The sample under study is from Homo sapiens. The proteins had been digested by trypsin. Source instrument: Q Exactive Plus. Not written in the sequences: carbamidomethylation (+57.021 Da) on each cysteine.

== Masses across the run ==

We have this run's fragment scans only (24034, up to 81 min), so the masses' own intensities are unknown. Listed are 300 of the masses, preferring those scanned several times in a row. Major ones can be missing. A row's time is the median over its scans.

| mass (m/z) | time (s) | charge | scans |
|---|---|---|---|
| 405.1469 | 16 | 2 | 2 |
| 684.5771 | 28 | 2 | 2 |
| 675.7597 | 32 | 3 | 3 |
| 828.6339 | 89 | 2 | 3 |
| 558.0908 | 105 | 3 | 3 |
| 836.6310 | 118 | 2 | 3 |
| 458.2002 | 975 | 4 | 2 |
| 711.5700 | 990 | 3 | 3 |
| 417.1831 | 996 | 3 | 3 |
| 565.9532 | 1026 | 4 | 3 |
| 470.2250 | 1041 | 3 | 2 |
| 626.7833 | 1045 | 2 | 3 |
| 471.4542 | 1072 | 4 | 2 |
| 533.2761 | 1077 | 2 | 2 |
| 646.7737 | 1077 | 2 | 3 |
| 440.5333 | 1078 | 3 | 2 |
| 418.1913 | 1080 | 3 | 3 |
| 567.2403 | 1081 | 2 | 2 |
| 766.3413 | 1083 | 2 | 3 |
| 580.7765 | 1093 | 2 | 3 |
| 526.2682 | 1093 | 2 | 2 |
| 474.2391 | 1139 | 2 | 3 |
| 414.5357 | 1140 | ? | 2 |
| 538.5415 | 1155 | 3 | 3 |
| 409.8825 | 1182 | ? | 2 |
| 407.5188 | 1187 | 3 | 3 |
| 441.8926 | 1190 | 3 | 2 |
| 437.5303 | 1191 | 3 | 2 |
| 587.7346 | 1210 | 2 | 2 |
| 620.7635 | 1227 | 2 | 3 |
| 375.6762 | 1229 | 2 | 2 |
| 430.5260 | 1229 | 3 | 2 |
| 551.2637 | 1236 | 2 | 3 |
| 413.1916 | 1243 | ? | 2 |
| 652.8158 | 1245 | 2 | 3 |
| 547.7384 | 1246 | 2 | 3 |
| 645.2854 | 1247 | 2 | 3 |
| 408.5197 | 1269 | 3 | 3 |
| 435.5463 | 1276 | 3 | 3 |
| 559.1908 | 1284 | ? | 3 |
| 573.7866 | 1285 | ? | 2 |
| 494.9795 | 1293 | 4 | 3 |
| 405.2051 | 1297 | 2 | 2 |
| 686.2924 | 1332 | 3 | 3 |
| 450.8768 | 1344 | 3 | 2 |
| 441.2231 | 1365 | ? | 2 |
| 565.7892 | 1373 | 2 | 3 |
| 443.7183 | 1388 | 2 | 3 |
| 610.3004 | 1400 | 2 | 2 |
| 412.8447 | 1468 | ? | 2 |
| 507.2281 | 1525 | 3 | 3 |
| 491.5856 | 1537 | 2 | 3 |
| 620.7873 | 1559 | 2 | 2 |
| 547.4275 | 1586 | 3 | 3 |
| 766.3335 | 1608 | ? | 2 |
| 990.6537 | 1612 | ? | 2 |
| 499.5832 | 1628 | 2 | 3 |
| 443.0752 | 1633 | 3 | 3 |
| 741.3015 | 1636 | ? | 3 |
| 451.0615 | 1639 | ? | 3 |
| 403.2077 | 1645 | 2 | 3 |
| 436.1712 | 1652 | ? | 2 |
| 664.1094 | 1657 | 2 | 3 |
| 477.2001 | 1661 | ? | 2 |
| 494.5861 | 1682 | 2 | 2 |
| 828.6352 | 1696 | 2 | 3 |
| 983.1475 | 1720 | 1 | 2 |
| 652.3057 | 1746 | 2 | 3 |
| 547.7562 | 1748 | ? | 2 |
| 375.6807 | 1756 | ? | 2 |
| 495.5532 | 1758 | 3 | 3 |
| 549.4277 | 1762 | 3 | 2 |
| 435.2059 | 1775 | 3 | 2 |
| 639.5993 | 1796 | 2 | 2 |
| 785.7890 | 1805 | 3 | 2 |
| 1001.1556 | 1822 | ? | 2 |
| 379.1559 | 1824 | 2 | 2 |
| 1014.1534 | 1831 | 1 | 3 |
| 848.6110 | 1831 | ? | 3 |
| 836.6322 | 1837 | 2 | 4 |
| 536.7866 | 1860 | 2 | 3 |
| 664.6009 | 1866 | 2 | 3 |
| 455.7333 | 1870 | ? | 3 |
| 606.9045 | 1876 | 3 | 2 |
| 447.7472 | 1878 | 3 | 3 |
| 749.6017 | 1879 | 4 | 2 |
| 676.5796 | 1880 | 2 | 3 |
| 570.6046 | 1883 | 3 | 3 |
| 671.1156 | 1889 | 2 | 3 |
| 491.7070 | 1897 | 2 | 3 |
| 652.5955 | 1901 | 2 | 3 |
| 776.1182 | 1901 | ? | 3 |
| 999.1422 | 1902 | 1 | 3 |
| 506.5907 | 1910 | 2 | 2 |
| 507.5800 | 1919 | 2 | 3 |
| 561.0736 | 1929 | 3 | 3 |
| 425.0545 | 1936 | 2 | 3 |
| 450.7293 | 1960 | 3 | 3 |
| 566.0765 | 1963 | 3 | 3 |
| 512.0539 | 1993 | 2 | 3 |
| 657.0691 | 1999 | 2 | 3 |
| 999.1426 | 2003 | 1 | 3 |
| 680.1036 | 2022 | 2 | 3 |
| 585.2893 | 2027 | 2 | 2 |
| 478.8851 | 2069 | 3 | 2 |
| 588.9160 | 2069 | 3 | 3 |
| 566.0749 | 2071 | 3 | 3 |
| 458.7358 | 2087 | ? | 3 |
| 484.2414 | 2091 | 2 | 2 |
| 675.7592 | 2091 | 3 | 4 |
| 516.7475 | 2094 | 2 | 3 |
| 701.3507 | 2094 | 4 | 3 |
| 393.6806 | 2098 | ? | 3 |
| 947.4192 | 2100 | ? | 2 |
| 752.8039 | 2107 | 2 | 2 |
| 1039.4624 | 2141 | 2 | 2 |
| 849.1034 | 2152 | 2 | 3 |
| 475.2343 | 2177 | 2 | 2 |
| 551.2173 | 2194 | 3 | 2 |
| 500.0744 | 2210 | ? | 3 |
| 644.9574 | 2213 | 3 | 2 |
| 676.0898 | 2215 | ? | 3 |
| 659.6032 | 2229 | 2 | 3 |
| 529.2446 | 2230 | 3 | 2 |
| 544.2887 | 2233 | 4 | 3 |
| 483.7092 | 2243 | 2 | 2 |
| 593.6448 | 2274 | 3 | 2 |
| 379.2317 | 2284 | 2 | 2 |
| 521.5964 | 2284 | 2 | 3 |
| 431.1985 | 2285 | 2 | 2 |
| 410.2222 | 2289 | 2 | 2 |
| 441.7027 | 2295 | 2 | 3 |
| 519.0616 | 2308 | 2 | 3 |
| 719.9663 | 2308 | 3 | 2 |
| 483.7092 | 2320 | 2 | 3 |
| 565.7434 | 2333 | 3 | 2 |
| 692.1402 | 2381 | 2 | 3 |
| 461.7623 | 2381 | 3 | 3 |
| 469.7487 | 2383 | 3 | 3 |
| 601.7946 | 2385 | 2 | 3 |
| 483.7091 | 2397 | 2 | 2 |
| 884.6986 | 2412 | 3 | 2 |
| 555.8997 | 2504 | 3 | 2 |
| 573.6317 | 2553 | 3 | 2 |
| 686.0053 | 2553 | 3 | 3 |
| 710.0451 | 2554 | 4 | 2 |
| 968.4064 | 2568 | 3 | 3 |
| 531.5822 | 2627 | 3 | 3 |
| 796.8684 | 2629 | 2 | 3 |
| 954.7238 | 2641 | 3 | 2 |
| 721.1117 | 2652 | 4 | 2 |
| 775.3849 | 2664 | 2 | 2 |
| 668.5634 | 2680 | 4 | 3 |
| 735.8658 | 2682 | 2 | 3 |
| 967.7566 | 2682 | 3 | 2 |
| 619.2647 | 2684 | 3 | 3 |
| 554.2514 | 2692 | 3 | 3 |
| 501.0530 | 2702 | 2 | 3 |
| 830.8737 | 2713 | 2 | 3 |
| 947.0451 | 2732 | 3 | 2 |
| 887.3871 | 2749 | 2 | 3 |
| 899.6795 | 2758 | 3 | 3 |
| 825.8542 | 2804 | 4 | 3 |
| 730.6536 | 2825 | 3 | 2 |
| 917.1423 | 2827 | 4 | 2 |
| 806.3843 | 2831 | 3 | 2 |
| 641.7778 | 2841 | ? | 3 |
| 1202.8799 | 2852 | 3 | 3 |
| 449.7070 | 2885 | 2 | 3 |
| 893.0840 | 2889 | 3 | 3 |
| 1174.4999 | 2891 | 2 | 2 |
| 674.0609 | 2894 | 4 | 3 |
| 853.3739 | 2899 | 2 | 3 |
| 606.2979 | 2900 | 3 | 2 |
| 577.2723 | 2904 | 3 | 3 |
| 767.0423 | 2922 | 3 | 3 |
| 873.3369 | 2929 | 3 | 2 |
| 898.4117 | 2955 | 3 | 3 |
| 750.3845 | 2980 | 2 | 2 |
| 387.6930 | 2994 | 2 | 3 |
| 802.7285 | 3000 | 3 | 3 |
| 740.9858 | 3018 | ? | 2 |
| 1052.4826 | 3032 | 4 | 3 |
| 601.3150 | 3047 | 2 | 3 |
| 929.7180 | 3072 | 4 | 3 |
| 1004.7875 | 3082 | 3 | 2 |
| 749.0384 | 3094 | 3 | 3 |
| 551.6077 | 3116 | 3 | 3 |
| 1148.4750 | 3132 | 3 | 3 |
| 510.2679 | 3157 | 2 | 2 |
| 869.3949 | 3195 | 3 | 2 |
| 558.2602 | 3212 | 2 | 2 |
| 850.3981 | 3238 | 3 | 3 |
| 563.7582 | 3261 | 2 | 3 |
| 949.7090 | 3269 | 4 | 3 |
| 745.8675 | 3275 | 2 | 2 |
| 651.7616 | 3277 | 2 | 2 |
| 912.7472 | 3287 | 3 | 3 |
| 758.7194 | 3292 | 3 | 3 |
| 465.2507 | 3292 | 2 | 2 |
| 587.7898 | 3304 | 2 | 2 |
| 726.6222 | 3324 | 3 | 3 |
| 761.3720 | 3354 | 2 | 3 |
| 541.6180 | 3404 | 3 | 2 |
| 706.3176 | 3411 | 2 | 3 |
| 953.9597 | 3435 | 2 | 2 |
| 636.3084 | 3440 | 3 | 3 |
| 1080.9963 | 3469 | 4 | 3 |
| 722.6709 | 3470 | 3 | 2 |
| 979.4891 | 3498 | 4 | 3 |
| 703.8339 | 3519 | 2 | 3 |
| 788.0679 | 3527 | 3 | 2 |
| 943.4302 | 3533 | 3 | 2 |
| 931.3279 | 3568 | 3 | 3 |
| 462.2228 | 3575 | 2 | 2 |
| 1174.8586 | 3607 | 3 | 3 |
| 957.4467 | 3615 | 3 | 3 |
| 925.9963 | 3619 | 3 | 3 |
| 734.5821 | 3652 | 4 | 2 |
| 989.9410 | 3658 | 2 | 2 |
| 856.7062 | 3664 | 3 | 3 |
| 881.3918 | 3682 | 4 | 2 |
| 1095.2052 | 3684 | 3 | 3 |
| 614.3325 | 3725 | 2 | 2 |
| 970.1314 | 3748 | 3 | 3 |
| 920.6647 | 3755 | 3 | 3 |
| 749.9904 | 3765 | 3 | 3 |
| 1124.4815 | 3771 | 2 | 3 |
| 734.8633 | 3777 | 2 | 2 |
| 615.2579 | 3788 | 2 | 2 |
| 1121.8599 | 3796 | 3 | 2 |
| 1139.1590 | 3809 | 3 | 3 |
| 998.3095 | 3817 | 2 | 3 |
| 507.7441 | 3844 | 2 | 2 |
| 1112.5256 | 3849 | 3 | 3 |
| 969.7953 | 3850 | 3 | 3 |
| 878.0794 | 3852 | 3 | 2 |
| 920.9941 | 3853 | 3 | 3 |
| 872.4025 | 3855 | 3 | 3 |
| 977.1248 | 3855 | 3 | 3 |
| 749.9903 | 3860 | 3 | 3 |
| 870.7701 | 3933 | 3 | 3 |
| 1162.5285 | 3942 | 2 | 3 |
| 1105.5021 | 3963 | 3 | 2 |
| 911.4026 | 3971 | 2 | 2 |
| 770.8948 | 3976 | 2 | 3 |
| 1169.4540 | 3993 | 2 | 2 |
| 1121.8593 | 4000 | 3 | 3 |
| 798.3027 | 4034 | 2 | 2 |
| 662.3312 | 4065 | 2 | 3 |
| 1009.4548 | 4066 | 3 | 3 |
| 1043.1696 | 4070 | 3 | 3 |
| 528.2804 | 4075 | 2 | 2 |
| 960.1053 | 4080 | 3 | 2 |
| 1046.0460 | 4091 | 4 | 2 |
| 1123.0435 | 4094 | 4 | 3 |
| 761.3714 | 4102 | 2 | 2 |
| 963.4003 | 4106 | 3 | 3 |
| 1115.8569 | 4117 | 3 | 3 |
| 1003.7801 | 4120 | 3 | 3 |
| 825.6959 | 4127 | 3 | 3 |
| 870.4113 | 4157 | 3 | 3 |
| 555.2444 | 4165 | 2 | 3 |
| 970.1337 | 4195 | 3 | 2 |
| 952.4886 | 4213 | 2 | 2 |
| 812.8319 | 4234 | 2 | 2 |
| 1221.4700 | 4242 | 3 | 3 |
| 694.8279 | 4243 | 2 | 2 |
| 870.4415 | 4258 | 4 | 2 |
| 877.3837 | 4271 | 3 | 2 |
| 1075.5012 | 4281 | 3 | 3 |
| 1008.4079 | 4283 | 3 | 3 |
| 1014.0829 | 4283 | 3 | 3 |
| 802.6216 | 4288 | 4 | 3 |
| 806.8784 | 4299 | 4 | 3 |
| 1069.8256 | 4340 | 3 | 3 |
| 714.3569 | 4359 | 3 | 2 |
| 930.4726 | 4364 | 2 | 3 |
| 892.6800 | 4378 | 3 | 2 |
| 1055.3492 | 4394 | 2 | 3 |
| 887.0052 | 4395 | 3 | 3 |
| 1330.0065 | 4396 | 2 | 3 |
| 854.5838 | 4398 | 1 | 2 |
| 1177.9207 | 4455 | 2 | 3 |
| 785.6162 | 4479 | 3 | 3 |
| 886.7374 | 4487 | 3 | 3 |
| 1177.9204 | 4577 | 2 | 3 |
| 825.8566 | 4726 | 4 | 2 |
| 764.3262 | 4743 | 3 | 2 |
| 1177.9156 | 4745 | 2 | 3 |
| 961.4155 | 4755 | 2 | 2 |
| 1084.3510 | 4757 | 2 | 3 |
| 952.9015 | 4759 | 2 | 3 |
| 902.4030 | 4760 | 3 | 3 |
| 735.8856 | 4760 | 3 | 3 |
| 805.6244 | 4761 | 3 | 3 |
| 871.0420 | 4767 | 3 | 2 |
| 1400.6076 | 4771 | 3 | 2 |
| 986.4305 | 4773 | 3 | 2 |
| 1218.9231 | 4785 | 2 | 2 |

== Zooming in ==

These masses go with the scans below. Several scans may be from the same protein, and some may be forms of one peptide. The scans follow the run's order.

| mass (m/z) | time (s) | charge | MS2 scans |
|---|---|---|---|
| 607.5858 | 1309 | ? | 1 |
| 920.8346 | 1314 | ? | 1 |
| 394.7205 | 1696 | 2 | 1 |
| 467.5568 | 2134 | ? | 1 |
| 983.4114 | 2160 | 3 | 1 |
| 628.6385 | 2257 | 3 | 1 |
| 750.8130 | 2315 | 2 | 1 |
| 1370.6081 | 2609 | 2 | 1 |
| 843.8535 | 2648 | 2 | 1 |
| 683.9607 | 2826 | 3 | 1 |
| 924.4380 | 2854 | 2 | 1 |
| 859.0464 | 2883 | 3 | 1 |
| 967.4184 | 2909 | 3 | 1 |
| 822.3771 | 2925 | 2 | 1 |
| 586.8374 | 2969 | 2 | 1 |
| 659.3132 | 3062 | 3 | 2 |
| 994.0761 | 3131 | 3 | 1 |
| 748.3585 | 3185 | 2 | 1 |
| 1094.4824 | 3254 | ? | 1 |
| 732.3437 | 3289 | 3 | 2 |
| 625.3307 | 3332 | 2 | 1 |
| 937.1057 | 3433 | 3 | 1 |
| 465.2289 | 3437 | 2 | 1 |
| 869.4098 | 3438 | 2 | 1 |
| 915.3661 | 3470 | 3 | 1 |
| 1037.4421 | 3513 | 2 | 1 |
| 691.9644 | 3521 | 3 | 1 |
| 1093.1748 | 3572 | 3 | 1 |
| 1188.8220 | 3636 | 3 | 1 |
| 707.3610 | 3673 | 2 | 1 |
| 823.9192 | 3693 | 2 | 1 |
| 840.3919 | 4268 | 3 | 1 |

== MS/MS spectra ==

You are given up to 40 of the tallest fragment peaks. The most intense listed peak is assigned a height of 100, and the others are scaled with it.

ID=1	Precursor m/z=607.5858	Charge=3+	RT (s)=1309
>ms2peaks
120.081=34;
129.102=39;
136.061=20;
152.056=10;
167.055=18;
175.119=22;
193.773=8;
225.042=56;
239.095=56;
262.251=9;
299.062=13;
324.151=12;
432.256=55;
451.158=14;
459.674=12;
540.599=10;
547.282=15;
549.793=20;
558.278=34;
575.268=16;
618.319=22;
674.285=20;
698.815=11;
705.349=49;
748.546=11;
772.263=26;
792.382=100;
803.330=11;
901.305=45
Putative peptide: FARS[Phospho]DDEQSSADKER
Match confidence: 99%
Source protein: Aryl hydrocarbon receptor nuclear translocator (ARNT, P27540)
Peak identities:
792.382 → y7
432.256 → y3
705.349 → y6
901.305 → b7
120.081 → imm(F)
772.263 → b6
618.319 → y5
175.119 → y1
674.285 → b6-H3PO4
547.282 → y4
451.158 → b7(2+)
803.330 → b7-H3PO4

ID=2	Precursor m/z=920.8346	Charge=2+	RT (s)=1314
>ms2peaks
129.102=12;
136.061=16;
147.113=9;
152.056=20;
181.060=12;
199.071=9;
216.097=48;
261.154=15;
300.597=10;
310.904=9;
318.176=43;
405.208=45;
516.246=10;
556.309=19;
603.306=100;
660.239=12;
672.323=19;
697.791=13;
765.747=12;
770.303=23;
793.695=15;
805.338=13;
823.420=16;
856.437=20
Putative peptide: SQS[Phospho]SDTEQQS[Phospho]PTSGGGK
Match confidence: 35%
Runners-up: SQSS[Phospho]DTEQQS[Phospho]PTSGGGK - 30%; SQSSDT[Phospho]EQQS[Phospho]PTSGGGK - 20%
Too few site-determining ions to place the modification firmly.
Source protein: Eukaryotic translation initiation factor 4B (EIF4B, P23588)
Peak identities, taking the likeliest candidate:
603.306 → y7
216.097 → b2
405.208 → y5
318.176 → y4
770.303 → y8
672.323 → y8-H3PO4
261.154 → y3
129.102 → y1-H2O
199.071 → b2-NH3
147.113 → y1

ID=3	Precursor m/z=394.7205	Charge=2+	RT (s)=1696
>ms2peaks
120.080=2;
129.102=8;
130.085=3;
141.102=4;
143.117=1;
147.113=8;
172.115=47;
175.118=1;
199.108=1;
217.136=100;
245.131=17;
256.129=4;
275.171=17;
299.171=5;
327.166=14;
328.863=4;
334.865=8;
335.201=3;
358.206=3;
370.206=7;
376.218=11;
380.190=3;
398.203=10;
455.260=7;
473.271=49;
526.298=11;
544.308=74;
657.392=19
Putative peptide: MIAPTGAK
Match confidence: 99%
Source protein: Enolase 1 (ENO1, P00924, Saccharomyces cerevisiae), a common contaminant
Peak identities:
217.136 → a2
544.308 → y6
473.271 → y5
657.392 → y7
275.171 → y3
245.131 → b2
327.166 → int. APTG
376.218 → y4
526.298 → y6-H2O
129.102 → y1-H2O
147.113 → y1
455.260 → y5-H2O
256.129 → int. PTG
130.085 → y1-NH3
358.206 → y4-H2O
199.108 → int. PT

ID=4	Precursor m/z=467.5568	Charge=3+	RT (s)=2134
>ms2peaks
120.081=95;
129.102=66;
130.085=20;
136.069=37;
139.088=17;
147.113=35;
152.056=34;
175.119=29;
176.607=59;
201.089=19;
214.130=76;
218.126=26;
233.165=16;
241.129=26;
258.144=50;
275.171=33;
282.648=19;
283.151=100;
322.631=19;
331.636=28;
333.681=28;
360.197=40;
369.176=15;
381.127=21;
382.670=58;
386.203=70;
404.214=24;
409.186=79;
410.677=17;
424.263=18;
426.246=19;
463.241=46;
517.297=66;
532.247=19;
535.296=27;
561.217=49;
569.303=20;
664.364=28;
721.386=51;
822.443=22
Putative peptide: RGS[Phospho]PTTGFIEQK
Match confidence: 99%
Source protein: Protein FAM83H (FAM83H, Q6ZRV2)
Peak identities:
283.151 → b3-H3PO4
120.081 → imm(F)
214.130 → b2
386.203 → y3-H2O
129.102 → y1-H2O
517.297 → y4
721.386 → y6
258.144 → y2-NH3
561.217 → b5-H2O
147.113 → y1
275.171 → y2
664.364 → y5
331.636 → b6-H2O(2+)
241.129 → b5-H3PO4(2+)
404.214 → y3
381.127 → b3
130.085 → y1-NH3

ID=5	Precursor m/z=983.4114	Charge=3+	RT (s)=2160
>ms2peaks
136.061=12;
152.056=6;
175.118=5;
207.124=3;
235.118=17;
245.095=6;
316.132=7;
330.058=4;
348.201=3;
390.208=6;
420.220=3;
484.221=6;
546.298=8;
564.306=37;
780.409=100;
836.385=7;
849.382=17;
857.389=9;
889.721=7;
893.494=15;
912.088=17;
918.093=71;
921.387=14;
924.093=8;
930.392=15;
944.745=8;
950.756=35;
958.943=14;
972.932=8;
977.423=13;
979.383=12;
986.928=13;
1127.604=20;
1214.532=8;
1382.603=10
Putative peptide: LS[Phospho]PERS[Phospho]SDSESNENEPHLPHGVSQR
Match confidence: 45%
Runners-up: LS[Phospho]PERSS[Phospho]DSESNENEPHLPHGVSQR - 35%; LSPERS[Phospho]S[Phospho]DSESNENEPHLPHGVSQR - 5%
Too few site-determining ions to place the modification firmly.
Source protein: Zinc phosphodiesterase ELAC protein 2 (ELAC2, Q9BQ52)
Peak identities, taking the likeliest candidate:
780.409 → y7
564.306 → y10(2+)
950.756 → precursor-H3PO4(3+)
1127.604 → y10
235.118 → int. PH
893.494 → y8
958.943 → y17(2+)
979.383 → b17-H3PO4(2+)
546.298 → y5
390.208 → y3
175.118 → y1
207.124 → int. PH-CO
348.201 → int. PHL

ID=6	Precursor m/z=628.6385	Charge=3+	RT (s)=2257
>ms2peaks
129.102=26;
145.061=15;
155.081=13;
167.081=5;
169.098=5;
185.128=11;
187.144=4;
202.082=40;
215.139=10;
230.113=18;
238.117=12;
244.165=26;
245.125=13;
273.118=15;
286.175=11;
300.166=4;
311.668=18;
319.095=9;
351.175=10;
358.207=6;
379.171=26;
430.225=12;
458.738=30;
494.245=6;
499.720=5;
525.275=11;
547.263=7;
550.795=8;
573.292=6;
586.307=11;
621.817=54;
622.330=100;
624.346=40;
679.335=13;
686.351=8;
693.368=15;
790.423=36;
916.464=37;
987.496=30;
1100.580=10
Putative peptide: SGGAQTLALAGS[Phospho]PAPSGHPK
Match confidence: 99%
Source protein: Opioid growth factor receptor (OGFR, Q9NZT2)
Peak identities:
622.330 → y6
202.082 → b3
916.464 → y10-H3PO4
790.423 → y8
987.496 → y11-H3PO4
458.738 → y10-H3PO4(2+)
379.171 → int. PSGH
129.102 → y1-H2O
244.165 → y2
230.113 → int. QT
311.668 → y6(2+)
273.118 → b4
693.368 → y7
145.061 → b2
245.125 → a4
430.225 → y9-H3PO4(2+)
185.128 → int. LA
586.307 → y13-H3PO4(2+)
286.175 → int. TLA
525.275 → y5
1100.580 → y12-H3PO4
215.139 → int. TL
550.795 → y12-H3PO4(2+)
686.351 → b8
547.263 → int. PAPSGH
169.098 → int. PA
187.144 → int. TL-CO

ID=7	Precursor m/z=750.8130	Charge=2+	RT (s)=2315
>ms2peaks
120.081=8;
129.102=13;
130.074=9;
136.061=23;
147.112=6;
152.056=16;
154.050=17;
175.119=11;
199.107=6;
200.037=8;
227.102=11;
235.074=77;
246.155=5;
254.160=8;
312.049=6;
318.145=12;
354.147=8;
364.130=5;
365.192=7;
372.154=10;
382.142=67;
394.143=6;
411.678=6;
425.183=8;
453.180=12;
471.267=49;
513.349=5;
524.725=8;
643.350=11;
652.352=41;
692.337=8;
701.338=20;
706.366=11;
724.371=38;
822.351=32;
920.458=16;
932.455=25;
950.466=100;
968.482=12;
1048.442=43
Putative peptide: SM[Oxidation]FAPEPSS[Phospho]PGAAR
Match confidence: 80%
Runners-up: SM[Oxidation]FAPEPS[Phospho]SPGAAR - 20%
Too few site-determining ions to place the modification firmly.
Source protein: GTP-binding protein 1 (GTPBP1, O00178)
Peak identities, taking the likeliest candidate:
950.466 → y10-H3PO4
235.074 → b2
382.142 → b3
471.267 → y5
1048.442 → y10
724.371 → y8-H3PO4
822.351 → y8
318.145 → b3-CH4SO
453.180 → b4
175.119 → y1
227.102 → int. PE
354.147 → a3
120.081 → imm(F)
425.183 → a4
524.725 → y10(2+)
199.107 → int. PE-CO
411.678 → y8(2+)
246.155 → y2
364.130 → b3-H2O

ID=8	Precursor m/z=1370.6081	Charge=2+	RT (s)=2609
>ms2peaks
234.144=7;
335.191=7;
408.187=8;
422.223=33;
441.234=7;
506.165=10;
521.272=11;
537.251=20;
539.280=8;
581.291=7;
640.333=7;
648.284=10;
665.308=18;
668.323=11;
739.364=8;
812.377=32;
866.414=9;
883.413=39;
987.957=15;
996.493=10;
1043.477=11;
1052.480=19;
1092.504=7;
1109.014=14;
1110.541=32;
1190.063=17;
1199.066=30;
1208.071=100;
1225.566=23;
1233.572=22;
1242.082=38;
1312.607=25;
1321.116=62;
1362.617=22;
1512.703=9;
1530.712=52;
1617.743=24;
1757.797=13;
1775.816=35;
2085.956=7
Putative peptide: SAS[Phospho]PTIEAQGTSPAHDNIAFQDSTSK
Match confidence: 90%
Runners-up: SASPT[Phospho]IEAQGTSPAHDNIAFQDSTSK - 5%
Too few site-determining ions to place the modification firmly.
Source protein: Inositol 1,4,5-triphosphate receptor associated 2 (IRAG2, Q12912)
Peak identities, taking the likeliest candidate:
1208.071 → y23(2+)
1530.712 → y14
883.413 → y8
1775.816 → y17
422.223 → y4
1110.541 → y10
812.377 → y7
1199.066 → y23-H2O(2+)
1617.743 → y15
1225.566 → y11
1362.617 → y12
537.251 → y5
1052.480 → y20(2+)
665.308 → y6
987.957 → y19(2+)
1109.014 → y21(2+)
1757.797 → y17-H2O
668.323 → b7-H3PO4
1043.477 → y20-H2O(2+)
648.284 → y6-NH3
506.165 → b5-H2O
996.493 → y9
1512.703 → y14-H2O
739.364 → b8-H3PO4
539.280 → b6-H3PO4
234.144 → y2
2085.956 → y20-H2O
335.191 → y3
441.234 → int. PTIE
640.333 → int. PTIEAQ

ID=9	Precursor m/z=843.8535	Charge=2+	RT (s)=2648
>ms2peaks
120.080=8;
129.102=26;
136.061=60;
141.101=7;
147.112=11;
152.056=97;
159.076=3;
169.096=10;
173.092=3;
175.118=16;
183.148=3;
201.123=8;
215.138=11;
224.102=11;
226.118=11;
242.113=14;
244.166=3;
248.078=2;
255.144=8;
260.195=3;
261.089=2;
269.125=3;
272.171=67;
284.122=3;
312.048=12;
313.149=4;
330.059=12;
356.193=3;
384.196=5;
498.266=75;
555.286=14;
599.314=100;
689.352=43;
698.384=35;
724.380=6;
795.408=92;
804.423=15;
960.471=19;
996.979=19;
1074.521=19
Putative peptide: ASTAS[Phospho]DNDFVTPEPR
Match confidence: 80%
Runners-up: AST[Phospho]ASDNDFVTPEPR - 20%
Too few site-determining ions to place the modification firmly.
Source protein: Condensin complex subunit 1 (NCAPD2, Q15021)
Peak identities, taking the likeliest candidate:
599.314 → y5
498.266 → y4
272.171 → y2
698.384 → y6
1074.521 → y9
960.471 → y8
175.118 → y1
242.113 → b3-H2O
201.123 → int. VT
120.080 → imm(F)
255.144 → y2-NH3
313.149 → b4-H2O
173.092 → int. TA
159.076 → b2

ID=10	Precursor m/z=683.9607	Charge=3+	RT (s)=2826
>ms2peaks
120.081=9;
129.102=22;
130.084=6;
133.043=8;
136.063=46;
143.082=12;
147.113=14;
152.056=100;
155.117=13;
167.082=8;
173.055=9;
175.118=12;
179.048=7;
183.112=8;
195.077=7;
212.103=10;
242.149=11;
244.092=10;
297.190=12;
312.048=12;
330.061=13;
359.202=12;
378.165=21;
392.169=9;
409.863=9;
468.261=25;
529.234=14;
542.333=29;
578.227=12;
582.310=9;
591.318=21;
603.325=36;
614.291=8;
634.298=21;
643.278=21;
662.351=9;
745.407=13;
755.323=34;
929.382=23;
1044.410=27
Putative peptide: AAS[Phospho]IENVLQDSSPEHCGR
Match confidence: 99%
Source protein: E3 ubiquitin-protein ligase MGRN1 (MGRN1, O60291)
Peak identities:
755.323 → y6
1044.410 → y9
929.382 → y8
643.278 → y11(2+)
378.165 → y6(2+)
529.234 → y4
175.118 → y1
578.227 → y10-NH3(2+)
143.082 → b2
212.103 → b3-H3PO4
392.169 → y3
133.043 → imm(C(cam))

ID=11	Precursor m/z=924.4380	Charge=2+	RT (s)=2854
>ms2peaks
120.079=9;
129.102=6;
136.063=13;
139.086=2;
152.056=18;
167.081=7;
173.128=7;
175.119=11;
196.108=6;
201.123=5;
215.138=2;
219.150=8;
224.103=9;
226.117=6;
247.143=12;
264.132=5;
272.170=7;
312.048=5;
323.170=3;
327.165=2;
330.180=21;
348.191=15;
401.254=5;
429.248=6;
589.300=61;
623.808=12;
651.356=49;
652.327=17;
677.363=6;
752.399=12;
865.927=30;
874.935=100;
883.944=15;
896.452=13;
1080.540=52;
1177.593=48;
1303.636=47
Putative peptide: VFTVGS[Phospho]PPSGSTPPQGPR
Match confidence: 99%
Source protein: Serine/threonine-protein kinase ULK1 (ULK1, O75385)
Peak identities:
589.300 → y12(2+)
1080.540 → y11
651.356 → y6
1177.593 → y12
1303.636 → y14-H3PO4
330.180 → b3-H2O
652.327 → y14-H3PO4(2+)
348.191 → b3
896.452 → y9
752.399 → y7
623.808 → y13-H3PO4(2+)
247.143 → b2
175.119 → y1
120.079 → imm(F)
219.150 → a2
173.128 → int. TV-CO
272.170 → y2
226.117 → int. PQ
429.248 → b4-H2O
201.123 → int. TV
323.170 → int. PPQ

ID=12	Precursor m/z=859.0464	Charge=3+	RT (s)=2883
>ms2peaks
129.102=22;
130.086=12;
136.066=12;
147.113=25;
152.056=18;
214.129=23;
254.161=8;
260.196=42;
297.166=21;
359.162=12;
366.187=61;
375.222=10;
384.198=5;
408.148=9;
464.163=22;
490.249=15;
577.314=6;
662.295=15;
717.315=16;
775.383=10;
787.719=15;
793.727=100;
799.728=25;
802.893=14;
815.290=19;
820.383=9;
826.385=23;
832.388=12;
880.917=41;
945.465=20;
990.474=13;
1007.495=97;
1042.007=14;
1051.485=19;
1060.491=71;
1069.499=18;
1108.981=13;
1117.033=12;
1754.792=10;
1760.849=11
Putative peptide: RGT[Phospho]S[Phospho]PRPPEGGLGYSQLGDDDLK
Match confidence: 99%
Source protein: Cyclin-dependent kinase 11A (CDK11A, Q9UQ88) (or a close relative)
Peak identities:
1007.495 → y19(2+)
260.196 → y2
880.917 → y17(2+)
147.113 → y1
826.385 → precursor-H3PO4(3+)
214.129 → b2
129.102 → y1-H2O
464.163 → b4-H3PO4
297.166 → b3-H3PO4
815.290 → b6
717.315 → b6-H3PO4
490.249 → y4
662.295 → y6
1042.007 → y20-H3PO4(2+)
990.474 → y9
130.086 → y1-NH3
832.388 → y16(2+)
359.162 → b6-H3PO4(2+)
1760.849 → y17
375.222 → y3
775.383 → y7
408.148 → b6(2+)
254.161 → int. PR

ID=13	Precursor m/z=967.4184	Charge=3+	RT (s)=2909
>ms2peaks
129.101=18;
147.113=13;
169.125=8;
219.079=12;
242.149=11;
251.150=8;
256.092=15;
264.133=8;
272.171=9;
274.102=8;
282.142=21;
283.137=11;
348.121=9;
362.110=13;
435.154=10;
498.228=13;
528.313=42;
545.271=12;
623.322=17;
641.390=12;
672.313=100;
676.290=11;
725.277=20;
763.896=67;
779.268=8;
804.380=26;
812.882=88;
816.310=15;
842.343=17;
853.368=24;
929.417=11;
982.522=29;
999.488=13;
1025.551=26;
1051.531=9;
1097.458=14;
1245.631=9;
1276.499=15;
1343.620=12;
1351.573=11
Putative peptide: M[Oxidation]AESPCSPSGQQPPSPPS[Phospho]PDELPANVK
Match confidence: 90%
Source protein: Protein scribble homolog (SCRIB, Q14160)
Peak identities:
672.313 → y12(2+)
812.882 → y15(2+)
763.896 → y15-H3PO4(2+)
528.313 → y5
982.522 → y9
282.142 → int. PPS
129.101 → y1-H2O
623.322 → y12-H3PO4(2+)
1276.499 → b12
498.228 → int. PSGQQ
147.113 → y1
362.110 → int. PPS[Phospho]
219.079 → b2
1343.620 → y12
641.390 → y6
283.137 → int. PAN
435.154 → b4
348.121 → b3
1051.531 → y10-H3PO4
264.133 → int. PPS-H2O
779.268 → b7

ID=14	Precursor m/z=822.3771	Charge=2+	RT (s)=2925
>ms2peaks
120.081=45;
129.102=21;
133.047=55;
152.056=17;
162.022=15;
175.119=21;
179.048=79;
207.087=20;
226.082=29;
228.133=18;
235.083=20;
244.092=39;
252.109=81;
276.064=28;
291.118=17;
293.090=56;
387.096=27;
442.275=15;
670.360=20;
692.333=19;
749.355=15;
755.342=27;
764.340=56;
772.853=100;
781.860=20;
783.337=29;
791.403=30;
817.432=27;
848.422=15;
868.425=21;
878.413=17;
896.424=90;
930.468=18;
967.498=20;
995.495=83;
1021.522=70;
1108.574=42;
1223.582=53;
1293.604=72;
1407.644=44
Putative peptide: FGPDTQHLVLNENC
Match confidence: 90%
Source protein: Zinc phosphodiesterase ELAC protein 2 (ELAC2, Q9BQ52)
Peak identities:
896.424 → b8
995.495 → b9
179.048 → y1
293.090 → y2
120.081 → imm(F)
1108.574 → b10
783.337 → b7
276.064 → y2-NH3
755.342 → a7
868.425 → a8
967.498 → a9
692.333 → int. PDTQHL
878.413 → b8-H2O

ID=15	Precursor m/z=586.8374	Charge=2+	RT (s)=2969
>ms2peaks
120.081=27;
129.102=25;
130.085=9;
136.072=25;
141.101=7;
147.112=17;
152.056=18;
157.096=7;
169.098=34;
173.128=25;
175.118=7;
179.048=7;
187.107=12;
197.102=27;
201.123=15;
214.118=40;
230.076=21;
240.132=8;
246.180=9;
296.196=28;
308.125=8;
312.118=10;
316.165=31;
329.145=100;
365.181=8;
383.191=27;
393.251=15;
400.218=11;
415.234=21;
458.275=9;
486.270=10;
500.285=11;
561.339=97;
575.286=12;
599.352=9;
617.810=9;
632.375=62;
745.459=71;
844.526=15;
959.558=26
Putative peptide: VNDVIAPAFVK
Match confidence: 99%
Source protein: Enolase 1 (ENO1, P00924, Saccharomyces cerevisiae), a common contaminant
Peak identities:
329.145 → b3
561.339 → y5
745.459 → y7
632.375 → y6
214.118 → b2
169.098 → int. AP
316.165 → int. PAF
120.081 → imm(F)
959.558 → y9
129.102 → y1-H2O
230.076 → int. ND
415.234 → int. PAFV
147.112 → y1
844.526 → y8
393.251 → y3
312.118 → b3-NH3
130.085 → y1-NH3
246.180 → y2
240.132 → int. APA
141.101 → int. AP-CO

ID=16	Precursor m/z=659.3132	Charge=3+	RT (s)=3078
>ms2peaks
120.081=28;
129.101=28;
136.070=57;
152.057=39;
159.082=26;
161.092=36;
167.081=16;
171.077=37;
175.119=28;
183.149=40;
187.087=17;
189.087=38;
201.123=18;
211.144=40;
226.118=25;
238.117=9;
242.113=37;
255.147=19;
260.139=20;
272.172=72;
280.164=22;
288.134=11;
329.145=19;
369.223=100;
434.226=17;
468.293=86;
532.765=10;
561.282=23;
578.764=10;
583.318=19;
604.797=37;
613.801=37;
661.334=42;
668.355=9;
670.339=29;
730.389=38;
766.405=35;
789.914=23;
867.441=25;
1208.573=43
Putative peptide: TSASPLLSGS[Phospho]QHFDVPPR
Match confidence: 95%
Source protein: Exportin-1 (XPO1, O14980)
Peak identities:
369.223 → y3
468.293 → y4
272.172 → y2
1208.573 → y11-H3PO4
661.334 → y12-H3PO4(2+)
211.144 → int. PL
183.149 → int. PL-CO
189.087 → b2
730.389 → y6
171.077 → b2-H2O
242.113 → b3-H2O
604.797 → y11-H3PO4(2+)
161.092 → a2
766.405 → y14-H3PO4(2+)
120.081 → imm(F)
175.119 → y1
867.441 → y7
561.282 → y10-H3PO4(2+)
255.147 → y2-NH3
583.318 → y5
329.145 → b4-H2O
201.123 → int. LS
434.226 → y7(2+)
532.765 → y9-H3PO4(2+)

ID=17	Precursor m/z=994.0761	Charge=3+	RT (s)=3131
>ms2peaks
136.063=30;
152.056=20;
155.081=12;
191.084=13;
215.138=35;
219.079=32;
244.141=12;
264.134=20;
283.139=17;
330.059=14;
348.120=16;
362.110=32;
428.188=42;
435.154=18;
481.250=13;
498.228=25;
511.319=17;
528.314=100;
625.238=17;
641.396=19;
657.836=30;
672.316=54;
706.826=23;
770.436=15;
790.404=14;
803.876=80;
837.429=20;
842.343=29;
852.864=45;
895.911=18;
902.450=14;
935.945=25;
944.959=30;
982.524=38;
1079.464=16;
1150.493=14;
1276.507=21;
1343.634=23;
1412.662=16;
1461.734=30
Compared with scan 13, the neutral mass is about 79.97 Da heavier. Recurring here: that scan's b3, b4, b12, y5, y6, y9, y12 and y12(2+). Shifted by that mass, divided by the ion's charge: scan 13's y15(2+) to 852.864.
Putative peptide: M[Oxidation]AESPCSPSGQQPPS[Phospho]PPS[Phospho]PDELPANVK
Match confidence: 90%
Source protein: Protein scribble homolog (SCRIB, Q14160)
Peak identities:
528.314 → y5
803.876 → y15-H3PO4(2+)
672.316 → y12(2+)
852.864 → y15(2+)
982.524 → y9
219.079 → b2
362.110 → int. PPS[Phospho]
498.228 → int. PSGQQ
706.826 → y13-H3PO4(2+)
1343.634 → y12
1276.507 → b12
641.396 → y6
435.154 → b4
283.139 → int. PAN
348.120 → b3
1412.662 → y13-H3PO4
770.436 → y7
191.084 → a2
155.081 → b2-CH4SO

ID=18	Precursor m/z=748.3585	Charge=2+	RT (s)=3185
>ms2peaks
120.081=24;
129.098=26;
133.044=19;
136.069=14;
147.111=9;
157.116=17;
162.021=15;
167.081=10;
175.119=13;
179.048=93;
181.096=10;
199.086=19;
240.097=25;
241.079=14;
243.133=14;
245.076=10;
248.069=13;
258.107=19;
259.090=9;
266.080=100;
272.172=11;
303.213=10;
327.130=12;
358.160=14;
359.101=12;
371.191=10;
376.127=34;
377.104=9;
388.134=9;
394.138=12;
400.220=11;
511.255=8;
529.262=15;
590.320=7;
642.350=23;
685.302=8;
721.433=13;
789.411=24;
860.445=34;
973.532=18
Putative peptide: VGKDELFALEQSC
Match confidence: 99%
Source protein: Fascin (FSCN1, Q16658)
Peak identities:
266.080 → y2
179.048 → y1
860.445 → b8
376.127 → y3-H2O
240.097 → int. EQ-H2O
120.081 → imm(F)
789.411 → b7
642.350 → b6
133.044 → imm(C(cam))
258.107 → int. EQ
973.532 → b9
529.262 → b5
243.133 → int. EL
358.160 → int. DEL
248.069 → y2-H2O
394.138 → y3
400.220 → b4
245.076 → int. DE
371.191 → int. LEQ
511.255 → b5-H2O

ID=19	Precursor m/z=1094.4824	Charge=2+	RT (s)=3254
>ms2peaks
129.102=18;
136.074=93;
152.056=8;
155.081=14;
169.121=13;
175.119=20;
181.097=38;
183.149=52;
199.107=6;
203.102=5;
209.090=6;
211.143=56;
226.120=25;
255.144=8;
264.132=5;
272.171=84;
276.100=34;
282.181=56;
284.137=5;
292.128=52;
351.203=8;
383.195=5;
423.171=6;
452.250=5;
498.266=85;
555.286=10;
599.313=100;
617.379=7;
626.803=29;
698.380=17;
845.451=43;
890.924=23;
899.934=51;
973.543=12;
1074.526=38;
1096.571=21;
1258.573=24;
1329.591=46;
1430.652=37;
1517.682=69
Putative peptide: YQPLASTAS[Phospho]DNDFVTPEPR
Match confidence: 99%
Source protein: Condensin complex subunit 1 (NCAPD2, Q15021)
Peak identities:
599.313 → y5
136.074 → imm(Y)
498.266 → y4
272.171 → y2
1517.682 → y14-H3PO4
211.143 → int. PL
282.181 → int. PLA
292.128 → b2
183.149 → int. PL-CO
899.934 → y17-H3PO4(2+)
845.451 → y7
1074.526 → y9
181.097 → int. TP-H2O
1430.652 → y13-H3PO4
226.120 → int. QP
1258.573 → y11-H3PO4
175.119 → y1
698.380 → y6
555.286 → b5-H2O
255.144 → y2-NH3
199.107 → int. TP
264.132 → a2

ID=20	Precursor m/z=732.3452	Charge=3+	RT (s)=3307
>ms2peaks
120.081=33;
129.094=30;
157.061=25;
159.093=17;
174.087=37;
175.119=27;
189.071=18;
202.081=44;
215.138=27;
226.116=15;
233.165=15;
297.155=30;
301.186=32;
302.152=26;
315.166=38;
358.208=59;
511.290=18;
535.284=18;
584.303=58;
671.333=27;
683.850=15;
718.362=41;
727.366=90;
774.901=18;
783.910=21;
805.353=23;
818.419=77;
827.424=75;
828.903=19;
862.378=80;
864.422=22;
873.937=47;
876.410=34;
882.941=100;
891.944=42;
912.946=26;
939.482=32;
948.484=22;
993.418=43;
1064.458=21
Putative peptide: NSLESISS[Phospho]IDRELSPEGPGK
Match confidence: 85%
Runners-up: NSLESIS[Phospho]SIDRELSPEGPGK - 10%
Too few site-determining ions to place the modification firmly.
Source protein: Protein scribble homolog (SCRIB, Q14160)
Peak identities, taking the likeliest candidate:
727.366 → y14-H3PO4(2+)
827.424 → y16-H3PO4(2+)
358.208 → y4
584.303 → y6
202.081 → b2
993.418 → b9-H2O
891.944 → y17-H3PO4(2+)
315.166 → b3
174.087 → a2
876.410 → y16(2+)
301.186 → y3
297.155 → b3-H2O
671.333 → y7
948.484 → y18-H3PO4(2+)
783.910 → y15-H3PO4(2+)
535.284 → y10(2+)
683.850 → y13-H3PO4(2+)

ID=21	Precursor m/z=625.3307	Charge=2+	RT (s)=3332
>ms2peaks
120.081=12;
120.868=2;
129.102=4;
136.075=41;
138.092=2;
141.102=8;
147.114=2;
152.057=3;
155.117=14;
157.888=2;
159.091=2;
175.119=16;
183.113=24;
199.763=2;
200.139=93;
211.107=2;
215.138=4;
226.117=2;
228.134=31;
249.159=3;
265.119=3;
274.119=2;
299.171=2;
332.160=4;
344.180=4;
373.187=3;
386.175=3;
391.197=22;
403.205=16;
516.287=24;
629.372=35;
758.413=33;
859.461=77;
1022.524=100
Putative peptide: NLYTELLNNR
Match confidence: 99%
Source protein: Small ribosomal subunit protein mS39 (PTCD3, Q96EY7)
Peak identities:
1022.524 → y8
200.139 → a2
859.461 → y7
136.075 → imm(Y)
629.372 → y5
758.413 → y6
228.134 → b2
516.287 → y4
391.197 → b3
403.205 → y3
175.119 → y1
344.180 → int. TEL
373.187 → b3-H2O
386.175 → y3-NH3
265.119 → int. YT
211.107 → b2-NH3

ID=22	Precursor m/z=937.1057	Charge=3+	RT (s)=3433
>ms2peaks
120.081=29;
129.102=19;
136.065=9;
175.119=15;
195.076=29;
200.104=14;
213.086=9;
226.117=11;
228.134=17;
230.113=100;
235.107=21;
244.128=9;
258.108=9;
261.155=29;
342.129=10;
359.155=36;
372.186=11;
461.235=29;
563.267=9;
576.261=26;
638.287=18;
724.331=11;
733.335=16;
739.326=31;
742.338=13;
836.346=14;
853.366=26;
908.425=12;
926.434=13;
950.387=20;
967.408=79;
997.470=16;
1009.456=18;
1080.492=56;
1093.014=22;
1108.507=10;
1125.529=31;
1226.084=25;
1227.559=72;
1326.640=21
Putative peptide: TQEPTQQ[Deamidated]HFSVAQVFLNNYDAENK
Match confidence: 35%
Runners-up: TQEPTQ[Deamidated]QHFSVAQVFLNNYDAENK - 30%; TQEPTQQHFSVAQ[Deamidated]VFLNNYDAENK - 20%
Too few site-determining ions to place the modification firmly.
Source protein: Myeloblastin (PRTN3, P24158)
Peak identities, taking the likeliest candidate:
230.113 → b2
967.408 → y8
1227.559 → y10
1080.492 → y9
359.155 → b3
739.326 → y6
461.235 → y4
261.155 → y2
120.081 → imm(F)
576.261 → y5
853.366 → y7
1226.084 → y21(2+)
235.107 → int. FS
1326.640 → y11
950.387 → y8-NH3
129.102 → y1-H2O
228.134 → int. QV
733.335 → b13-H2O(2+)
200.104 → int. AQ
836.346 → y7-NH3
742.338 → b13(2+)
372.186 → y3-H2O
342.129 → b3-NH3
213.086 → b2-NH3
258.108 → int. QE
244.128 → y2-NH3

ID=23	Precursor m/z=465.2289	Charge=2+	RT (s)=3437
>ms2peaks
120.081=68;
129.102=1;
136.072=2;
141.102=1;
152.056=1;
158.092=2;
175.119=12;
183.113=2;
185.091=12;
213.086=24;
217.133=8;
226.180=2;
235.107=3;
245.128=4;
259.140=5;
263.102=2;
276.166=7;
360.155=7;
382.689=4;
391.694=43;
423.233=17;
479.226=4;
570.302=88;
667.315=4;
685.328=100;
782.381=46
Putative peptide: FPDFFTR
Match confidence: 99%
Source protein: Myeloblastin (PRTN3, P24158)
Peak identities:
685.328 → y5
570.302 → y4
120.081 → imm(F)
782.381 → y6
391.694 → y6(2+)
213.086 → int. PD
423.233 → y3
185.091 → int. PD-CO
175.119 → y1
217.133 → a2
276.166 → y2
360.155 → b3
259.140 → y2-NH3
382.689 → y6-H2O(2+)
667.315 → y5-H2O
245.128 → b2
235.107 → int. DF-CO
263.102 → int. DF
158.092 → y1-NH3

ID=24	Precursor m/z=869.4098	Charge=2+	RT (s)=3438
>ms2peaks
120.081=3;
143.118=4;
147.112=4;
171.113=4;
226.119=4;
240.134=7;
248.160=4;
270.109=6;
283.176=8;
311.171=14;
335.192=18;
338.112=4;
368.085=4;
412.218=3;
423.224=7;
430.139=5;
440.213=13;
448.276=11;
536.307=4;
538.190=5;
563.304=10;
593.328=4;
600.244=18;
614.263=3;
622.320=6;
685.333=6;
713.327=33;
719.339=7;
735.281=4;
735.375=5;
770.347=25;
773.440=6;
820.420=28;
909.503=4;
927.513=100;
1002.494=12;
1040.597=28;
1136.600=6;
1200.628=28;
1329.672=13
Putative peptide: AVS[Phospho]AECLGPPLDISTK
Match confidence: 99%
Source protein: Kinesin-like protein KIF21B (KIF21B, O75037)
Peak identities:
927.513 → y9
713.327 → b7-H3PO4
820.420 → precursor-H3PO4(2+)
1200.628 → y11
1040.597 → y10
770.347 → b8-H3PO4
335.192 → y3
600.244 → b6-H3PO4
311.171 → b4-H3PO4
440.213 → b5-H3PO4
1329.672 → y12
448.276 → y4
563.304 → y5
240.134 → b3-H3PO4
423.224 → int. PPLD
773.440 → y7
735.375 → y14-H3PO4(2+)
538.190 → b5
147.112 → y1
248.160 → y2
909.503 → y9-H2O
338.112 → b3
143.118 → a2
171.113 → b2
368.085 → int. S[Phospho]AE
536.307 → int. PPLDI

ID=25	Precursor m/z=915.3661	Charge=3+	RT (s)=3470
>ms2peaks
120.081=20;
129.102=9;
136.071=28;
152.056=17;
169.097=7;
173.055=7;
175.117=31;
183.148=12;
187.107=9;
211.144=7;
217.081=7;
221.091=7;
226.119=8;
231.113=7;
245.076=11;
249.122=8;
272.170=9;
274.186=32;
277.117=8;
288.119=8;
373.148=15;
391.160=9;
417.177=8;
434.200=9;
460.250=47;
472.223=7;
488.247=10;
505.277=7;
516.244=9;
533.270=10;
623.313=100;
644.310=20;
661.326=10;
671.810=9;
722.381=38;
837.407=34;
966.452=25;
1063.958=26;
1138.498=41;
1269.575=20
Putative peptide: YGVNVQFES[Phospho]DEEEGDEDVYGEVR
Match confidence: 99%
Source protein: U5 small nuclear ribonucleoprotein 200 kDa helicase (SNRNP200, O75643)
Peak identities:
623.313 → y5
460.250 → y4
1138.498 → y10
722.381 → y6
837.407 → y7
274.186 → y2
175.117 → y1
966.452 → y8
120.081 → imm(F)
245.076 → int. DE
661.326 → b6
533.270 → b5
516.244 → b5-NH3
434.200 → b4
277.117 → int. FE
249.122 → int. FE-CO
417.177 → b4-NH3
505.277 → a5
221.091 → b2
217.081 → int. DE-CO
173.055 → int. GD

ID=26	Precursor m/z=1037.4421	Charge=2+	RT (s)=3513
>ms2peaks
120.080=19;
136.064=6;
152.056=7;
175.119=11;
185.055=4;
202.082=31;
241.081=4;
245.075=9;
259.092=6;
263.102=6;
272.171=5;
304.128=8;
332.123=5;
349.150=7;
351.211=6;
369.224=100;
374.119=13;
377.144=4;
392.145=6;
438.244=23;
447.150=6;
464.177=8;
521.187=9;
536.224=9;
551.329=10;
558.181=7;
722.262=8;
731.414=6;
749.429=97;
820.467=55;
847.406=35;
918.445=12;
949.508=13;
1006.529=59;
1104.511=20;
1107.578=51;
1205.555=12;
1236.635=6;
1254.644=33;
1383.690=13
Putative peptide: SNFDEEFTGEAPTLS[Phospho]PPR
Match confidence: 99%
Source protein: Serine/threonine-protein kinase N1 (PKN1, Q16512)
Peak identities:
369.224 → y3
749.429 → y7-H3PO4
1006.529 → y10-H3PO4
820.467 → y8-H3PO4
1107.578 → y11-H3PO4
847.406 → y7
1254.644 → y12-H3PO4
202.082 → b2
438.244 → y4-H3PO4
1104.511 → y10
120.080 → imm(F)
949.508 → y9-H3PO4
1383.690 → y13-H3PO4
374.119 → int. DEE
1205.555 → y11
918.445 → y8
175.119 → y1
551.329 → y5-H3PO4
521.187 → int. FDEE
245.075 → int. DE
536.224 → y4
722.262 → b6
464.177 → b4
349.150 → b3
263.102 → int. FD
447.150 → b4-NH3
259.092 → int. EE
351.211 → y3-H2O
392.145 → int. FDE
332.123 → b3-NH3
272.171 → y2
241.081 → int. EE-H2O
377.144 → int. NFD
185.055 → b2-NH3

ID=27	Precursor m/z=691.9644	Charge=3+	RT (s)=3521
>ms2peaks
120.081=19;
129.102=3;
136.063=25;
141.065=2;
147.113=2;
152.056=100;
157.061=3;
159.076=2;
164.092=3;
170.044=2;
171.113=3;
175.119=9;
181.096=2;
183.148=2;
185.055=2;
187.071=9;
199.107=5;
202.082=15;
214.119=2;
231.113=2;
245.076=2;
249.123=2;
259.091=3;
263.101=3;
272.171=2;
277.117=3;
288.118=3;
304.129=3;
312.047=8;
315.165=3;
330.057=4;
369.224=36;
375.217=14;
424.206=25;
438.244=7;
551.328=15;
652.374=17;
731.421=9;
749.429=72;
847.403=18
Same neutral mass as scan 26, at another charge and at about the same time. The peaks in common include scan 26's b2, y1, y2, y3 and y7.
Putative peptide: SNFDEEFTGEAPTLS[Phospho]PPR
Match confidence: 90%
Source protein: Serine/threonine-protein kinase N1 (PKN1, Q16512)
Peak identities:
749.429 → y7-H3PO4
369.224 → y3
424.206 → y7(2+)
120.081 → imm(F)
847.403 → y7
652.374 → y6-H3PO4
202.082 → b2
551.328 → y5-H3PO4
375.217 → y7-H3PO4(2+)
175.119 → y1
187.071 → int. GE
438.244 → y4-H3PO4
199.107 → int. PT
277.117 → int. EF
259.091 → int. EE
288.118 → int. TGE
171.113 → int. PT-CO
263.101 → int. FD
245.076 → int. DE
141.065 → int. TG-H2O
272.171 → y2
185.055 → b2-NH3
181.096 → int. PT-H2O
159.076 → int. TG
231.113 → int. FT-H2O
249.123 → int. FT

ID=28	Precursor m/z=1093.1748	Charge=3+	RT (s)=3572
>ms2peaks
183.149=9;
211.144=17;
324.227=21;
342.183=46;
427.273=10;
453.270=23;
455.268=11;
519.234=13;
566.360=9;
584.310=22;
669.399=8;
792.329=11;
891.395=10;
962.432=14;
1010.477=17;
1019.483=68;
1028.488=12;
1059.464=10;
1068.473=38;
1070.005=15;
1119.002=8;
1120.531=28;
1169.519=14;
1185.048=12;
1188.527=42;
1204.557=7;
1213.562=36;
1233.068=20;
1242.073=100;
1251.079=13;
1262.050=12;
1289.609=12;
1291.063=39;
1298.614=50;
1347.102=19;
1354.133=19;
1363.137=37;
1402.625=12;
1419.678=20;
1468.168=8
Putative peptide: MPLLELGGETTPPLSTERS[Phospho]PEAVGSECPSR
Match confidence: 70%
Runners-up: MPLLELGGETTPPLS[Phospho]TERSPEAVGSECPSR - 15%; MPLLELGGETTPPLST[Phospho]ERSPEAVGSECPSR - 5%
Too few site-determining ions to place the modification firmly.
Source protein: Beta/gamma crystallin domain-containing protein 1 (CRYBG1, Q9Y4K1)
Peak identities, taking the likeliest candidate:
1242.073 → y24-H3PO4(2+)
1019.483 → y19-H3PO4(2+)
1298.614 → y25-H3PO4(2+)
342.183 → b3
1188.527 → y11
1291.063 → y24(2+)
1068.473 → y19(2+)
1363.137 → y26-H3PO4(2+)
1213.562 → y23-H3PO4(2+)
1120.531 → y21-H3PO4(2+)
453.270 → int. PLLE
584.310 → b5
324.227 → int. PLL
1419.678 → y27-H3PO4(2+)
211.144 → int. PL
1070.005 → y20-H3PO4(2+)
962.432 → y9
1169.519 → y21(2+)
519.234 → y4
1185.048 → b22-H2O(2+)
455.268 → b4
792.329 → y7
427.273 → a4
1059.464 → y19-H2O(2+)
891.395 → y8
183.149 → int. PL-CO
1119.002 → y20(2+)

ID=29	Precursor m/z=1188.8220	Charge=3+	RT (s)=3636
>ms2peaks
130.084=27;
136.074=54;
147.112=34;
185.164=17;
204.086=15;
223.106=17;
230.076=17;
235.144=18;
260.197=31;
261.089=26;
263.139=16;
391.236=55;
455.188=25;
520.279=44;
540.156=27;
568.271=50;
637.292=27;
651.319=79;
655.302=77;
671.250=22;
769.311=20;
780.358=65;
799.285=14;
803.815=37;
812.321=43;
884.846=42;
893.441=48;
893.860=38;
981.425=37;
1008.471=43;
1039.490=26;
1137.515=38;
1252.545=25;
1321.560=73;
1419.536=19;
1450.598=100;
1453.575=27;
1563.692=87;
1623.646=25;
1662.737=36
Putative peptide: STEHLSPNDNENDTSYVIES[Phospho]DEDLEMEMLK
Match confidence: 99%
Source protein: Bifunctional 3'-5' exonuclease/ATP-dependent helicase WRN (WRN, Q14191)
Peak identities:
1450.598 → y12-H3PO4
1563.692 → y13-H3PO4
651.319 → y5
655.302 → b6
1321.560 → y11-H3PO4
780.358 → y6
391.236 → y3
136.074 → imm(Y)
568.271 → b5
893.441 → y7
520.279 → y4
812.321 → b15-H2O(2+)
1008.471 → y8
1137.515 → y9
893.860 → b16-H2O(2+)
981.425 → b9
1662.737 → y14-H3PO4
147.112 → y1
260.197 → y2
637.292 → b6-H2O
1453.575 → b13
130.084 → y1-NH3
261.089 → int. EM
1252.545 → y10
455.188 → b4
1623.646 → b15-H2O
769.311 → b14-NH3(2+)
1419.536 → y11
235.144 → int. YV-CO
230.076 → int. ND
263.139 → int. YV

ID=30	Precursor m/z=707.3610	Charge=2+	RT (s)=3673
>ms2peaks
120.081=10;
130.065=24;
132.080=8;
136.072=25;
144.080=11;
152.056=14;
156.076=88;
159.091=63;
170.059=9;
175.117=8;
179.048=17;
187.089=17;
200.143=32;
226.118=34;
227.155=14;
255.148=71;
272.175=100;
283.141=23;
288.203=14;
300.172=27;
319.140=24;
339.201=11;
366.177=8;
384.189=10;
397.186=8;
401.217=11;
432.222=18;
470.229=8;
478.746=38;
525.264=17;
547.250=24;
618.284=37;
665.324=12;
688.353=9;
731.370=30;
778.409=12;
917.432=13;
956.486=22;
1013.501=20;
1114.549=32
Putative peptide: WLTGPQLADLYH
Match confidence: 99%
Source protein: Enolase 1 (ENO1, P00924, Saccharomyces cerevisiae), a common contaminant
Peak identities:
272.175 → a2
156.076 → y1
159.091 → imm(W)
478.746 → y8(2+)
618.284 → y5
226.118 → int. PQ
1114.549 → y10
731.370 → y6
300.172 → b2
547.250 → y4
319.140 → y2
283.141 → int. GPQ
956.486 → y8
1013.501 → y9
432.222 → y3
525.264 → int. PQLAD
401.217 → b3
339.201 → int. PQL
384.189 → int. TGPQ
470.229 → y8-NH3(2+)

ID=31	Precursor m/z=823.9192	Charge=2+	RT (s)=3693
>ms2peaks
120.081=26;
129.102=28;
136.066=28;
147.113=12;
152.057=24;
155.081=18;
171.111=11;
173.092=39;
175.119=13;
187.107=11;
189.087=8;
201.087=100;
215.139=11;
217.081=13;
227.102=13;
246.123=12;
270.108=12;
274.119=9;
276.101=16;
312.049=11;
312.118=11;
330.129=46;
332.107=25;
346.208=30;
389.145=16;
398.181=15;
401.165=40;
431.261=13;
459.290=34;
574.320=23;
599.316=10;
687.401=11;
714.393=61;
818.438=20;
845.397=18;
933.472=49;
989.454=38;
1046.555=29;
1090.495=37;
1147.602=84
Putative peptide: AEEAVTLDMLDLGAAK
Match confidence: 99%
Source protein: ATP synthase F(1) complex subunit delta, mitochondrial (ATP5F1D, P30049)
Peak identities:
201.087 → b2
1147.602 → y11
933.472 → y9
330.129 → b3
401.165 → b4
173.092 → a2
459.290 → y5
346.208 → y4
1046.555 → y10
129.102 → y1-H2O
574.320 → y6
818.438 → y8
147.113 → y1
312.118 → b3-H2O
171.111 → int. AV
215.139 → int. TL
687.401 → y7

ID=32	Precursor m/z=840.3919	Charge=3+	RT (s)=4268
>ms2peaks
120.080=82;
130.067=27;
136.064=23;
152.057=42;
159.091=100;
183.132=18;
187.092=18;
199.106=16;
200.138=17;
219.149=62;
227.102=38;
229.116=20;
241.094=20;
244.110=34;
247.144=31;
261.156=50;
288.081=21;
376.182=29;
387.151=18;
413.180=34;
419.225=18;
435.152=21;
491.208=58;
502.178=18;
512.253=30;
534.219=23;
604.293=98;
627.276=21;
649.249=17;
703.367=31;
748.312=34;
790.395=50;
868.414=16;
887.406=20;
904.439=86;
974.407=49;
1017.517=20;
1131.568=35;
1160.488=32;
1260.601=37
Putative peptide: VFDGDVDPEWVENLNSVLDDNK
Match confidence: 99%
Source protein: Cytoplasmic dynein 1 heavy chain 1 (DYNC1H1, Q14204)
Peak identities:
159.091 → imm(W)
604.293 → y5
904.439 → y8
120.080 → imm(F)
219.149 → a2
491.208 → y4
261.156 → y2
790.395 → y7
974.407 → b9
227.102 → int. PE
1260.601 → y11
1131.568 → y10
748.312 → b7
413.180 → int. PEW
1160.488 → b10
247.144 → b2
703.367 → y6
512.253 → int. PEWV
376.182 → y3
534.219 → b5
435.152 → int. FDGD
288.081 → int. DGD
1017.517 → y9
887.406 → y8-NH3
229.116 → int. VE
387.151 → int. DGDV
199.106 → int. PE-CO

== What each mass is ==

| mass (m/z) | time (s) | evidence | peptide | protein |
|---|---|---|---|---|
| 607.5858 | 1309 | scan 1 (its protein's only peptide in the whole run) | FARS[Phospho]DDEQSSADKER | ARNT (rests on one peptide) |
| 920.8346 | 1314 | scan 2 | SQS[Phospho]SDTEQQS[Phospho]PTSGGGK (site uncertain) | EIF4B |
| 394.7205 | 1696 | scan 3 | MIAPTGAK | ENO1 of Saccharomyces cerevisiae, a contaminant |
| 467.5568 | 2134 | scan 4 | RGS[Phospho]PTTGFIEQK | FAM83H |
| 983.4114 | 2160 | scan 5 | LS[Phospho]PERS[Phospho]SDSESNENEPHLPHGVSQR (site uncertain) | ELAC2 |
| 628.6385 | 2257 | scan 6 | SGGAQTLALAGS[Phospho]PAPSGHPK | OGFR |
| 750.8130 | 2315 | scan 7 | SM[Oxidation]FAPEPSS[Phospho]PGAAR (site uncertain) | GTPBP1 |
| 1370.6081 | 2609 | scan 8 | SAS[Phospho]PTIEAQGTSPAHDNIAFQDSTSK (site uncertain) | IRAG2 |
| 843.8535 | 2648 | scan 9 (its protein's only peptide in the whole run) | ASTAS[Phospho]DNDFVTPEPR (site uncertain) | NCAPD2 (rests on one peptide) |
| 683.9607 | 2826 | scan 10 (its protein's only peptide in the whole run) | AAS[Phospho]IENVLQDSSPEHCGR | MGRN1 (rests on one peptide) |
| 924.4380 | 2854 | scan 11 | VFTVGS[Phospho]PPSGSTPPQGPR | ULK1 |
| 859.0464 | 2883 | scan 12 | RGT[Phospho]S[Phospho]PRPPEGGLGYSQLGDDDLK | CDK11A (or a close relative) |
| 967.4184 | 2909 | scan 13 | M[Oxidation]AESPCSPSGQQPPSPPS[Phospho]PDELPANVK | SCRIB |
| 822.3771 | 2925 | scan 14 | FGPDTQHLVLNENC | ELAC2 |
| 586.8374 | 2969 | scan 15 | VNDVIAPAFVK | ENO1 of Saccharomyces cerevisiae, a contaminant |
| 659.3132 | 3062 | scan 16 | TSASPLLSGS[Phospho]QHFDVPPR | XPO1 |
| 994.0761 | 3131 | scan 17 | M[Oxidation]AESPCSPSGQQPPS[Phospho]PPS[Phospho]PDELPANVK | SCRIB |
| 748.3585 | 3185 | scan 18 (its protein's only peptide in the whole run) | VGKDELFALEQSC | FSCN1 (rests on one peptide) |
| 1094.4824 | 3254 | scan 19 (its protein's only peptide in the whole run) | YQPLASTAS[Phospho]DNDFVTPEPR | NCAPD2 (rests on one peptide) |
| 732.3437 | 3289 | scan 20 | NSLESISS[Phospho]IDRELSPEGPGK (site uncertain) | SCRIB |
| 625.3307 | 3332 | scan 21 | NLYTELLNNR | PTCD3 |
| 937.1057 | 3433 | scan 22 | TQEPTQQ[Deamidated]HFSVAQVFLNNYDAENK (site uncertain) | PRTN3 |
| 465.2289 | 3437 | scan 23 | FPDFFTR | PRTN3 |
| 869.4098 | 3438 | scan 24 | AVS[Phospho]AECLGPPLDISTK | KIF21B |
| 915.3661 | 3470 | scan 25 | YGVNVQFES[Phospho]DEEEGDEDVYGEVR | SNRNP200 |
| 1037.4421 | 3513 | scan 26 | SNFDEEFTGEAPTLS[Phospho]PPR | PKN1 |
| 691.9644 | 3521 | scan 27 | SNFDEEFTGEAPTLS[Phospho]PPR | PKN1 |
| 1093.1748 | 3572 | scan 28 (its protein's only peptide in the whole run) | MPLLELGGETTPPLSTERS[Phospho]PEAVGSECPSR (site uncertain) | CRYBG1 (rests on one peptide) |
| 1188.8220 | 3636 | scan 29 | STEHLSPNDNENDTSYVIES[Phospho]DEDLEMEMLK | WRN |
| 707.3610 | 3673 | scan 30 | WLTGPQLADLYH | ENO1 of Saccharomyces cerevisiae, a contaminant |
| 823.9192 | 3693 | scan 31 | AEEAVTLDMLDLGAAK | ATP5F1D |
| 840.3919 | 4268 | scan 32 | VFDGDVDPEWVENLNSVLDDNK | DYNC1H1 |

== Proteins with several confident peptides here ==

- Scans 3, 15 and 30: 3 peptides of Enolase 1 (ENO1, P00924, Saccharomyces cerevisiae), a common contaminant. These scans cover residues 69-79, 171-178 and 273-284 of its 437 residues.
- Scans 5 and 14: 2 peptides of Zinc phosphodiesterase ELAC protein 2 (ELAC2, Q9BQ52). These scans cover residues 207-231 and 361-374 of its 826 residues.
- Scans 9 and 19: 2 peptides of Condensin complex subunit 1 (NCAPD2, Q15021). These scans cover residues 1325-1343 of its 1401 residues.
- Scans 13, 17 and 20: 2 peptides of Protein scribble homolog (SCRIB, Q14160). These scans cover residues 1219-1238 and 1292-1318 of its 1655 residues.
- Scans 22 and 23: 2 peptides of Myeloblastin (PRTN3, P24158). These scans cover residues 92-115 and 229-235 of its 256 residues.